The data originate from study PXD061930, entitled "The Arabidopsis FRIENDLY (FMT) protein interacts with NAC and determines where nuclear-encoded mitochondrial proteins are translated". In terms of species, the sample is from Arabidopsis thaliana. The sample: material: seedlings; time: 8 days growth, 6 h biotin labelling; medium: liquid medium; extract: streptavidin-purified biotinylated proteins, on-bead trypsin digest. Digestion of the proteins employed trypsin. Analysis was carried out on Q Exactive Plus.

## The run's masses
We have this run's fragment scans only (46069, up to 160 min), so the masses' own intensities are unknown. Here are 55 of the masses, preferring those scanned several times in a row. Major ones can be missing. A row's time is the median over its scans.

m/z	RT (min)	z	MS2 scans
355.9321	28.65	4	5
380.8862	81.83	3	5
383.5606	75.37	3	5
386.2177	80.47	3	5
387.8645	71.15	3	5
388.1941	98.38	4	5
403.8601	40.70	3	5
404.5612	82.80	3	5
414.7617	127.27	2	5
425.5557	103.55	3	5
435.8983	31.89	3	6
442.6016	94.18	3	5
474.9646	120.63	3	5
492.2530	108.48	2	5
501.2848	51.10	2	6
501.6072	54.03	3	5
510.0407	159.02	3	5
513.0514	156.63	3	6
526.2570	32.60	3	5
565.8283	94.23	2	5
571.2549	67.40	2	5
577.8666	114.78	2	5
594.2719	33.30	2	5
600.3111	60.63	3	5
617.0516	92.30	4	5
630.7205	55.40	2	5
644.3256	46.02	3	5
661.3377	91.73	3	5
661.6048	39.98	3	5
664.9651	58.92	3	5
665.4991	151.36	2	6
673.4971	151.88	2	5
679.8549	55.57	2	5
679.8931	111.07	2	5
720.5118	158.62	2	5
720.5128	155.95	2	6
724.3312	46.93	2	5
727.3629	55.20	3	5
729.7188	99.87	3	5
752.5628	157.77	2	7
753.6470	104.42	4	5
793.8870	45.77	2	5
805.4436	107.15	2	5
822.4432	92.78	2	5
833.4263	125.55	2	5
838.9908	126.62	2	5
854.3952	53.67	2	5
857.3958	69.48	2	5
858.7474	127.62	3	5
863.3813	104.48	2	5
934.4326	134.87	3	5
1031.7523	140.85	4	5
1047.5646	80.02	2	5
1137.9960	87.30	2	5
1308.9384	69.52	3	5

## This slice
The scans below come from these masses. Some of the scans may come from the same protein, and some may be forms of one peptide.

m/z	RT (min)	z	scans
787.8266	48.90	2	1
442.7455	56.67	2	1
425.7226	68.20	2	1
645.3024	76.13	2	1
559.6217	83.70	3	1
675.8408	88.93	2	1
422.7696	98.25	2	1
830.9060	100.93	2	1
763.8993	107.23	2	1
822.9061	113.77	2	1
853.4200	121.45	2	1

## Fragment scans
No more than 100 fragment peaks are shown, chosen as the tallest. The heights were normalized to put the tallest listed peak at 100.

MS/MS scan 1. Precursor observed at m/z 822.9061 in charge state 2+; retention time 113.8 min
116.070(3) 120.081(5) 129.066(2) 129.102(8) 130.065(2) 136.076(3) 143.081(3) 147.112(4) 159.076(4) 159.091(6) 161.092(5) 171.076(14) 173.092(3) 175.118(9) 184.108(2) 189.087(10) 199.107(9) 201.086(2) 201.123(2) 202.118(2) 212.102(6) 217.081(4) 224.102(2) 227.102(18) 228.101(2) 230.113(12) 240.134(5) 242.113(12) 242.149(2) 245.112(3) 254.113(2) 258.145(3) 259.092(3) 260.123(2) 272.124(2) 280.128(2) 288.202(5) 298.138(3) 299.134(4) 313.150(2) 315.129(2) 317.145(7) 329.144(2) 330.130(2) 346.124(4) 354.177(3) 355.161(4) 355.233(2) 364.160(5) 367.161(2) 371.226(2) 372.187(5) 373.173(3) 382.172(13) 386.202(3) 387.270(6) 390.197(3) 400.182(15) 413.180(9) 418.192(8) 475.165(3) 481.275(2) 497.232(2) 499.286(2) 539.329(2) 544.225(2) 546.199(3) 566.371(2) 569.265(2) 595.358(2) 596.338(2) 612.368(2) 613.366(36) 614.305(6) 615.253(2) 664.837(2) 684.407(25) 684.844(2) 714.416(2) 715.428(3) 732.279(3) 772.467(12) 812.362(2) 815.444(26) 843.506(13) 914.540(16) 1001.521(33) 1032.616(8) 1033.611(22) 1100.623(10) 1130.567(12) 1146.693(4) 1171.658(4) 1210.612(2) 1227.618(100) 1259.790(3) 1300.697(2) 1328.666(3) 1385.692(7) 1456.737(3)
Assigned peaks: y1 +R 175.118, y2 +L 288.202, y3 +V 387.270, y5 +PE 613.366, y6 +A 684.407, y7 +M 815.444, y8 +W 1001.521, y9 +E 1130.567, y10 +P 1227.618, y11 +T 1328.666, y11 2+ 664.837, y12 +G 1385.692, y13 +A 1456.737, b2 +ST 189.087, b3 +A 260.123, b4 +G 317.145, b5 +T 418.192, y4-NH3 499.286, y5-H2O 595.358, y5-NH3 596.338, b2-H2O 171.076, b3-H2O 242.113, b4-H2O 299.134, b5-H2O 400.182, b6-H2O 497.232, b8-H2O 812.362, a2 161.092, a5 390.197, internal AG 129.066, internal GT 159.076, internal TA 173.092, internal TP 199.107, internal TAG-H2O 212.102, internal PE 227.102, internal TAG 230.113, internal APE-H2O 280.128, internal APE 298.138, internal PEW 413.180, internal PEWM 544.225, Imm-W 159.091
Suggested sequence: STAGTPEWMAPEVLR (99%)
Looks chimeric with: SEEEAWAAGGSGILLR, charge 2, m/z 823.41; its peaks: b2 217.081, b3 346.124, b4 475.165, b6 732.279, y8 772.467, y9 843.506, y10 914.540, y11 1100.623, y12 1171.658, y13 1300.697

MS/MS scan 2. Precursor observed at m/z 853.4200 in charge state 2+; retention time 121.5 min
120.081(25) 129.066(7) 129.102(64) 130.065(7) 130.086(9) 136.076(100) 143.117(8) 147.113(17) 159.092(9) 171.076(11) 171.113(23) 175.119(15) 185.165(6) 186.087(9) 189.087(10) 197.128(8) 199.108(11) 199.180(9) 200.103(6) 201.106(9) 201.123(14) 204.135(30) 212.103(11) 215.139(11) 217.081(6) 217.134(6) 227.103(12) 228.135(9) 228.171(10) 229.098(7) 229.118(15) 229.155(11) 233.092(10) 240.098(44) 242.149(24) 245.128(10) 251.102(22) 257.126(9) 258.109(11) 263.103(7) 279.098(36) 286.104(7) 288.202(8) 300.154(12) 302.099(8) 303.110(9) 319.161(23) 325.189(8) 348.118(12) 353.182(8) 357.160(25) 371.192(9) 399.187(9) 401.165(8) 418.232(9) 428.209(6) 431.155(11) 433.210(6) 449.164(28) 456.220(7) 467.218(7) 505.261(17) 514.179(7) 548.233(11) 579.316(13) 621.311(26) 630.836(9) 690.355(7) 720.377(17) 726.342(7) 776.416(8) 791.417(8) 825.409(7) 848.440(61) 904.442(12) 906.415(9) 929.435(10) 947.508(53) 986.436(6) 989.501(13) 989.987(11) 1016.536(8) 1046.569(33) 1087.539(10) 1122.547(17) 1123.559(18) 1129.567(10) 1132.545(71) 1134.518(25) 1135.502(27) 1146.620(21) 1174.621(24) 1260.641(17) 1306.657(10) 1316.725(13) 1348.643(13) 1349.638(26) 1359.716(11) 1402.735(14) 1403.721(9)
Assigned peaks: y1 +R 175.119, y5 621.311, y6 +V 720.377, y7 +A 791.417, y8 +G 848.440, y9 +V 947.508, y10 +V 1046.569, y11 +Q 1174.621, y13 +PM 1402.735, b3 +GMN 303.110, y11-NH3 2+ 579.316, b5-NH3 514.179, b12-H2O 1123.559, internal VGA 228.135, internal PMQ 357.160, Imm-F 120.081
Suggested sequence: GMNPMQVVGAVGFQNR isolated at M+1 (99%)

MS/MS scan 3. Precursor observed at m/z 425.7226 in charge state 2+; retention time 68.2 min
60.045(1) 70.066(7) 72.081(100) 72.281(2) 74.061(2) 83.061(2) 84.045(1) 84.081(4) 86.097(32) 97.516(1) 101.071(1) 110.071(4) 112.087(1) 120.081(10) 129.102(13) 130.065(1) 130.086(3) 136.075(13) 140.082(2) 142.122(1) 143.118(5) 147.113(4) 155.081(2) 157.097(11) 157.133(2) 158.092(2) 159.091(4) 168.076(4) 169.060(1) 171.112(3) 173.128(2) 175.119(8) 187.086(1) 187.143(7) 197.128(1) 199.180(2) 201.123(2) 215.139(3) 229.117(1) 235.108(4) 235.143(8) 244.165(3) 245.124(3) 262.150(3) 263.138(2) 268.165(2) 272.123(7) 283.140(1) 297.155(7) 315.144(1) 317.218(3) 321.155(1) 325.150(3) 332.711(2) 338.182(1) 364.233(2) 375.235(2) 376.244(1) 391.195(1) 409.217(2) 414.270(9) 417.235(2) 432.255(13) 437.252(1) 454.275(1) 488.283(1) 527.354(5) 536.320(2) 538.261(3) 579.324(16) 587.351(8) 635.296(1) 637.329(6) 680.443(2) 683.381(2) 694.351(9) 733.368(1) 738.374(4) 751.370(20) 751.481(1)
Assigned peaks: y1 +R 175.119, y2 +S 262.150, y3 +L 375.235, y4 +G 432.255, y5 +F 579.324, y6 +D 694.351, y7 +G 751.370, b2 +VG 157.097, b3 +D 272.123, y1-NH3 158.092, y2-NH3 245.124, y7-H2O 733.368, a2 129.102, internal LS-CO 173.128, internal LS 201.123, Imm-S 60.045, Imm-V 72.081, Imm-L/I 86.097, Imm-R-NH3 112.087, Imm-F 120.081
Suggested sequence: VGDFGLSR (99%)
Looks chimeric with: VALLHLGK, charge 2, m/z 425.78; its peaks: y1 147.113, b2 171.112, y3 317.218, y4 454.275, y6 680.443, y7 751.481

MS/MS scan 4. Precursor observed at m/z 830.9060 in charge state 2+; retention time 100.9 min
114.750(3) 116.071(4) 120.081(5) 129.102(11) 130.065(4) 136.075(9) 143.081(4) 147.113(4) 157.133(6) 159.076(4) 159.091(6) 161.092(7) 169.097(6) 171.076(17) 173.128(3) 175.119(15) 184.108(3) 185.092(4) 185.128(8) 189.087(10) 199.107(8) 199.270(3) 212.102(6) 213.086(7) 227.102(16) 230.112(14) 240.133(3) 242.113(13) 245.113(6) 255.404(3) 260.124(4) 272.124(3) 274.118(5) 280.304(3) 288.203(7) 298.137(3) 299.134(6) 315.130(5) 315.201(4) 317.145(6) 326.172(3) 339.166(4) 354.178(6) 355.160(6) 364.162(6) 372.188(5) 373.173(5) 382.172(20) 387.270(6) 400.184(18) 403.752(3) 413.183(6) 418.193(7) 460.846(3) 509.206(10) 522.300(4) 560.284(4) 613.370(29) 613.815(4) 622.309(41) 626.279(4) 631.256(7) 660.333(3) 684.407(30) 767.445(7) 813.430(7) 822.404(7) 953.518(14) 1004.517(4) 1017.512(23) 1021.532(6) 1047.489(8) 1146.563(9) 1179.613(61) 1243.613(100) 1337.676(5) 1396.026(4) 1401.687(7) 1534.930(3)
Against scan 1, this peptide measures about 16.00 Da heavier. Recurring here: that scan's b3, b4, b5, y1, y2, y3, y5 and y6. Moved by the same mass: scan 1's y8 to 1017.512, y9 to 1146.563, y10 to 1243.613, y12 to 1401.687.
Assigned peaks: y1 +R 175.119, y2 +L 288.203, y3 +V 387.270, y5 +PE 613.370, y6 +A 684.407, y8 +WM[Oxidation] 1017.512, y9 +E 1146.563, y10 +P 1243.613, y10 2+ 622.309, y12 +GT 1401.687, b2 +ST 189.087, b3 +A 260.124, b4 +G 317.145, b5 +T 418.193, y7-CH4SO 767.445, y7-H2O 813.430, y8-CH4SO 953.518, y10-CH4SO 1179.613, y12-CH4SO 1337.676, b2-H2O 171.076, b3-H2O 242.113, b4-H2O 299.134, b5-H2O 400.184, b7-H2O 626.279, a2 161.092, internal GT 159.076, internal AP 169.097, internal TP 199.107, internal TAG-H2O 212.102, internal PE 227.102, internal TAG 230.112, internal APE 298.137, internal PEV 326.172, internal PEW 413.183, internal PEWM[Oxidation]A 631.256, Imm-W 159.091
Suggested sequence: STAGTPEWM[Oxidation]APEVLR (99%)

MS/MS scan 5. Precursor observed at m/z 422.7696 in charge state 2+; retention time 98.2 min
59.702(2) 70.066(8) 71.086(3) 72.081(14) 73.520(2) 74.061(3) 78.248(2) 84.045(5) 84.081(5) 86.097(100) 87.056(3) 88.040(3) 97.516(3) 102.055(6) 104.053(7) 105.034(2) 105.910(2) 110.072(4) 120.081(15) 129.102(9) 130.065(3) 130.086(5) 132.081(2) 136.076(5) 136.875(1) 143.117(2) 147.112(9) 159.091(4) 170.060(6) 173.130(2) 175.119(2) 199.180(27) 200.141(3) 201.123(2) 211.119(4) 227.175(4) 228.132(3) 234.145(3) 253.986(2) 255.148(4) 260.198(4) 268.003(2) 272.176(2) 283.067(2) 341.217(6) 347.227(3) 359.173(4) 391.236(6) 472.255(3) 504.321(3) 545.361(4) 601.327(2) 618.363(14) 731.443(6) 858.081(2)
Assigned peaks: y1 +K 147.112, y2 +L 260.198, y3 +M 391.236, y4 +L 504.321, y5 +N 618.363, y6 +L 731.443, b2 +LL 227.175, b3 +N 341.217, y1-H2O 129.102, y1-NH3 130.086, a2 199.180, internal LN-CO 200.141, internal LN 228.132, internal NLM 359.173, internal LNLM 472.255, Imm-K-NH3 84.081, Imm-L/I 86.097, Imm-N 87.056, Imm-M 104.053
Suggested sequence: LLNLMLK (99%)

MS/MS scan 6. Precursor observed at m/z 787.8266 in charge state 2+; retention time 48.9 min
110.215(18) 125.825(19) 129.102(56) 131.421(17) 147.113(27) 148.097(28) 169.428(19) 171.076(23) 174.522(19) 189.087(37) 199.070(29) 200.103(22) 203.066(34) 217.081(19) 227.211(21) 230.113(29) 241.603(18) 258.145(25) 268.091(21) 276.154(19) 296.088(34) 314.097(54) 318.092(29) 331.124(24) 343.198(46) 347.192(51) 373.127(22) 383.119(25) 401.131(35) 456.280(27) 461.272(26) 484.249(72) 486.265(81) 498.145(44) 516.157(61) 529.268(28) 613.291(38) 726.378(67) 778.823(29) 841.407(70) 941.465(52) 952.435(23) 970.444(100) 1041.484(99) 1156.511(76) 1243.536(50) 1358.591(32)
Assigned peaks: y1 +K 147.113, y2 +E 276.154, y3 +A 347.192, y4 +H 484.249, y5 +E 613.291, y6 +L 726.378, y7 +D 841.407, y8 +E 970.444, y9 +A 1041.484, y10 +D 1156.511, y11 +S 1243.536, y12 +D 1358.591, b2 +ES 217.081, y1-H2O 129.102, y2-H2O 258.145, y8-H2O 952.435, b2-H2O 199.070, b3-H2O 314.097, b4-H2O 401.131, b5-H2O 516.157, a2 189.087, precursor-H2O 2+ 778.823, internal SD 203.066, internal DSD 318.092
Suggested sequence: ESDSDAEDLEHAEK (99%)

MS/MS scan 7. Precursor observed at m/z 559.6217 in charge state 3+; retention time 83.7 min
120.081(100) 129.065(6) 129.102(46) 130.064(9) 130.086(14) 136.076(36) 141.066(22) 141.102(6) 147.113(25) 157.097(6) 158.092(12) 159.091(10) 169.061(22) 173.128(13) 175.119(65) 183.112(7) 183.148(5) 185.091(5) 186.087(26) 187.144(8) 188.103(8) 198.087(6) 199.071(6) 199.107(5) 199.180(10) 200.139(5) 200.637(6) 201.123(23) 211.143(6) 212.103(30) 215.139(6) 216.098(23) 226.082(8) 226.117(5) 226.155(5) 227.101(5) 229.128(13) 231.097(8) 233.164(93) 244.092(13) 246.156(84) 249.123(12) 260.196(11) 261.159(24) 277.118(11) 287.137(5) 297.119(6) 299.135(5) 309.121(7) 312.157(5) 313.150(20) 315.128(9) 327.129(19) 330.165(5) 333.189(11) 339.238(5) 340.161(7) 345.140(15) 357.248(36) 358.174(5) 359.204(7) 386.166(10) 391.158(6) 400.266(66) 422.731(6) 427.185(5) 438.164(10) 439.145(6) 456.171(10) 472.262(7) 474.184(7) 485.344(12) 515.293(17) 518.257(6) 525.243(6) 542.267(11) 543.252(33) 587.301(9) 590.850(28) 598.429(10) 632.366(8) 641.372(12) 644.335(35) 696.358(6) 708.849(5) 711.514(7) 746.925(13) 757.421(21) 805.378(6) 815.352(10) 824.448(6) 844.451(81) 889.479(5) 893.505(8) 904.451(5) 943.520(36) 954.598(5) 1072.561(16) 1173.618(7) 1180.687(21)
Assigned peaks: y1 +R 175.119, y3 +PK 400.266, y3 2+ 200.637, y4 +D 515.293, y5 +E 644.335, y6 +L 757.421, y7 +S 844.451, y7 2+ 422.731, y8 +V 943.520, y8 2+ 472.262, y9 +E 1072.561, y10 +T 1173.618, y12 2+ +EN 708.849, b2 +LF 261.159, y1-NH3 158.092, a2 233.164, internal TEV-H2O 312.157, internal ENT-H2O 327.129, internal TEV 330.165, internal ENT 345.140, internal FEN 391.158, internal ENTE 474.184, Imm-F 120.081
Suggested sequence: LFENTEVSLEDPKR (99%)
Looks chimeric with: ANPNTPENELLKPLK, charge 3, m/z 559.98; its peaks: y1 147.113, b2 186.087, y2 260.196, y3 357.248, y4 485.344, y5 598.429, y6 711.514, y8 954.598, y10 1180.687

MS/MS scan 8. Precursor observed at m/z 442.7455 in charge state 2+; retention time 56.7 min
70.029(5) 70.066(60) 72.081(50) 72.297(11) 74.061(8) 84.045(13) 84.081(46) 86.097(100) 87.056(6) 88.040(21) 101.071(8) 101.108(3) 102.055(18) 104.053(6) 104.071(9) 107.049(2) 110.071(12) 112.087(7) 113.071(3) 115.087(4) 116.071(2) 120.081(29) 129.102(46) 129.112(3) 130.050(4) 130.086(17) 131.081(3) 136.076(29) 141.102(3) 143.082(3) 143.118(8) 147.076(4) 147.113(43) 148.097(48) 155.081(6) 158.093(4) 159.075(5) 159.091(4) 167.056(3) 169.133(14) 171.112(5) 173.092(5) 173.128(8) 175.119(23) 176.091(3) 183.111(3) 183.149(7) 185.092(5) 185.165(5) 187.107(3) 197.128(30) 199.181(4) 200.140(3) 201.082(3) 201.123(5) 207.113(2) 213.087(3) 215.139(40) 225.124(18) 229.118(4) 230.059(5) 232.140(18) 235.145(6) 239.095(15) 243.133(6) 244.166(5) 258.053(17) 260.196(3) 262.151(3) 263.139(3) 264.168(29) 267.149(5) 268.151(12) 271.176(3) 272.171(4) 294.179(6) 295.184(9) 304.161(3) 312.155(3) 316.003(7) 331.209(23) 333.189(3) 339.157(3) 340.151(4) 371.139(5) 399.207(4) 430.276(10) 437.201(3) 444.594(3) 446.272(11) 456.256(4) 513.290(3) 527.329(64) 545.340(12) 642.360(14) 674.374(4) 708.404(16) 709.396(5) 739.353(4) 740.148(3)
Assigned peaks: y1 +R 175.119, y2 +G 232.140, y3 +V 331.209, y4 +V 430.276, y5 +P 527.329, y5 2+ 264.168, y6 +D 642.360, b2 +EL 243.133, y1-NH3 158.093, b2-H2O 225.124, b3-H2O 340.151, b4-H2O 437.201, a1 102.055, a2 215.139, internal PV-CO 169.133, internal DP-CO 185.092, internal PV 197.128, internal LD-CO 201.123, internal DP 213.087, internal LD 229.118, internal DPV 312.155, Imm-P 70.066, Imm-V 72.081, Imm-E-H2O 84.045, Imm-L/I 86.097, Imm-D 88.040, Imm-R-NH3 112.087, Imm-R 129.112
Suggested sequence: ELDPVVGR (99%)

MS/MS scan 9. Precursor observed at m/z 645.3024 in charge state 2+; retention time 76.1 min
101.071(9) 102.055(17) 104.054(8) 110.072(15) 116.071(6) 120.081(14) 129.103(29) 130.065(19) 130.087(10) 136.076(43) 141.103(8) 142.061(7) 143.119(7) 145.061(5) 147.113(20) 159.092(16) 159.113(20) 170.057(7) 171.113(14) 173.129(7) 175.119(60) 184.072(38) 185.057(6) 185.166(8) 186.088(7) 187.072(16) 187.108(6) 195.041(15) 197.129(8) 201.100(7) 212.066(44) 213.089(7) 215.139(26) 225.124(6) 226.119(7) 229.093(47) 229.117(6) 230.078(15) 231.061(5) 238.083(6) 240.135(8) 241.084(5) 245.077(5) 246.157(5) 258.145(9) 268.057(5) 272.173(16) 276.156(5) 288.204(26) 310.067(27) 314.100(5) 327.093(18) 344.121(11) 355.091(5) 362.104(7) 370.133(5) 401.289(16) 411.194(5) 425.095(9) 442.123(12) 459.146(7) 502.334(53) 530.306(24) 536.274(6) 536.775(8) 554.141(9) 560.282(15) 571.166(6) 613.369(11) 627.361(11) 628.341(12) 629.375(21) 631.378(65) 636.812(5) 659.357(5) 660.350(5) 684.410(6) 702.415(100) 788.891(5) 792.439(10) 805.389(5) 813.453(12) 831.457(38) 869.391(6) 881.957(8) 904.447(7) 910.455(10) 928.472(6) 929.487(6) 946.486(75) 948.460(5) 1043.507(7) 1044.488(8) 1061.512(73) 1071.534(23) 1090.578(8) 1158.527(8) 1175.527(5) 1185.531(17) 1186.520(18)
Assigned peaks: y1 +R 175.119, y2 +L 288.204, y3 +L 401.289, y4 +T 502.334, y5 +E 631.378, y6 +A 702.415, y7 +E 831.457, y8 +D 946.486, y9 +D 1061.512, b2 +NN 229.093, b3 +D 344.121, b4 +D 459.146, y5-H2O 613.369, y6-H2O 684.410, y7-H2O 813.453, y8-H2O 928.472, y9-H2O 1043.507, y9-NH3 1044.488, y10-NH3 1158.527, b2-NH3 212.066, b3-NH3 327.093, b4-NH3 442.123, b5-NH3 571.166, a2 201.100, internal TL-H2O 197.129, internal TL 215.139, internal ND 230.078, internal DD 231.061, internal DE 245.077, Imm-E 102.055
Suggested sequence: NNDDEAETLLR (99%)

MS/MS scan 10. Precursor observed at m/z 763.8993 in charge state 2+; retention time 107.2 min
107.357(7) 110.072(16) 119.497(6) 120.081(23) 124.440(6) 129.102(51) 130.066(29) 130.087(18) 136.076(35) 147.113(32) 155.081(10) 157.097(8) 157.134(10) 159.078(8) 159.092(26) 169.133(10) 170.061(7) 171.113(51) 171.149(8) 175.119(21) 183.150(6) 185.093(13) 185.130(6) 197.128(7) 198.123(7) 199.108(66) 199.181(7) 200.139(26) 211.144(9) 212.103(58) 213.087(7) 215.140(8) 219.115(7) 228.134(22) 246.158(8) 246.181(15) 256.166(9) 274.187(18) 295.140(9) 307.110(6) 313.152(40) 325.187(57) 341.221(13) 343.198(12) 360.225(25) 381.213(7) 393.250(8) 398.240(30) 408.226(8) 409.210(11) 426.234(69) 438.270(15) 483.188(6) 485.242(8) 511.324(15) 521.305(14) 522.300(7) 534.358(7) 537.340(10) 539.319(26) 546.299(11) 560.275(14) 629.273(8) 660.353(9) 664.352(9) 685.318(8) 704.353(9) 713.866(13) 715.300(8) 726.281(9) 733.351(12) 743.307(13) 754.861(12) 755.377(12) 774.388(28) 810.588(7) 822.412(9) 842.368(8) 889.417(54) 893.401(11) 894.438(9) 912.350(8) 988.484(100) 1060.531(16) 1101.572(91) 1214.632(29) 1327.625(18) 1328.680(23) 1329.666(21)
Assigned peaks: y1 +K 147.113, y2 +V 246.181, y3 +N 360.225, y4 +W 546.299, y5 +N 660.353, y6 +N 774.388, y7 +D 889.417, y8 +V 988.484, y9 +L 1101.572, b2 +TP 199.108, b3 +N 313.152, b4 +L 426.234, b5 +L 539.319, y1-H2O 129.102, y1-NH3 130.087, y3-NH3 343.198, b3-H2O 295.140, b4-H2O 408.226, b4-NH3 409.210, b5-H2O 521.305, a2 171.113, a4 398.240, a5 511.324, internal NL-CO 200.139, internal PN 212.103, internal NL 228.134, internal PNL 325.187, internal NLL 341.221, internal PNLL 438.270, internal PNLLV 537.340, Imm-W 159.092
Suggested sequence: TPNLLVDNNWNVK (99%)

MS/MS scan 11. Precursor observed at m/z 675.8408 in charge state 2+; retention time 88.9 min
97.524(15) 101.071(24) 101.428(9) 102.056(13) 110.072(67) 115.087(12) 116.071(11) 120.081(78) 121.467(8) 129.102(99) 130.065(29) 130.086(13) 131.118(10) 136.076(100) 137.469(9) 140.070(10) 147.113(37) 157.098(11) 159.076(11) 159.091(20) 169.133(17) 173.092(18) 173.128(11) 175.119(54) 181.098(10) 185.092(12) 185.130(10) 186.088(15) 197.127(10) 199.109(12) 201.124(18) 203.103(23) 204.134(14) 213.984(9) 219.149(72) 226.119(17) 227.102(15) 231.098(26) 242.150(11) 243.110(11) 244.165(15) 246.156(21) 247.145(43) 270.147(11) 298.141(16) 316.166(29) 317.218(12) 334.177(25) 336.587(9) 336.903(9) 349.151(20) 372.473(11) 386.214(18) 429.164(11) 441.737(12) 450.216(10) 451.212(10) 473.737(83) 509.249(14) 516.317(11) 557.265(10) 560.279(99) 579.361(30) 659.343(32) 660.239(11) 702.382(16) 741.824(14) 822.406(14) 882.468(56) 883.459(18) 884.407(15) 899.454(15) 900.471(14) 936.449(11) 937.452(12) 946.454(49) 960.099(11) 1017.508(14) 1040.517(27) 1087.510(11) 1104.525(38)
Assigned peaks: y1 +R 175.119, y4 +ILD 516.317, y6 +GE 702.382, y8 +PM[Oxidation] 946.454, y8 2+ 473.737, y9 +A 1017.508, y9 2+ 509.249, y10 +S 1104.525, b2 +VF 247.145, b3 +S 334.177, y8-CH4SO 882.468, y8-CH4SO 2+ 441.737, y10-NH3 1087.510, b3-H2O 316.166, a2 219.149, Imm-E 102.056, Imm-F 120.081
Suggested sequence: VFSAPM[Oxidation]GEILDR (99%)

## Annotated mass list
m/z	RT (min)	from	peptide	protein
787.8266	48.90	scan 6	ESDSDAEDLEHAEK	VIP1
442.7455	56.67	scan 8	ELDPVVGR	EDR1
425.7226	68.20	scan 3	VGDFGLSR	EDR1 (or a close relative)
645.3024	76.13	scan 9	NNDDEAETLLR	VIP1
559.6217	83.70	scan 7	LFENTEVSLEDPKR	VIP1
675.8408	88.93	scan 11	VFSAPM[Oxidation]GEILDR	VIP1
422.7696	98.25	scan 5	LLNLMLK	VIP1 (or a close relative)
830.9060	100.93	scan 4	STAGTPEWM[Oxidation]APEVLR	EDR1
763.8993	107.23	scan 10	TPNLLVDNNWNVK	EDR1
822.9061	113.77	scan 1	STAGTPEWMAPEVLR	EDR1
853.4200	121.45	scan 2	GMNPMQVVGAVGFQNR isolated at M+1	EDR1

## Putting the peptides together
- Scans 1, 2, 3, 4, 8 and 10: 5 peptides of Serine/threonine-protein kinase EDR1 (EDR1, Q9FPR3). These scans cover residues 795-815, 826-840, 869-884 and 891-898 of its 933 residues. 1 of the peptides could also come from a close relative.
- Scans 5, 6, 7, 9 and 11: 5 peptides of Inositol hexakisphosphate and diphosphoinositol-pentakisphosphate kinase VIP1 (VIP1, F4J8C6). These scans cover residues 25-36, 391-397, 434-447, 932-945 and 963-973 of its 1050 residues. 1 of the peptides could also come from a close relative.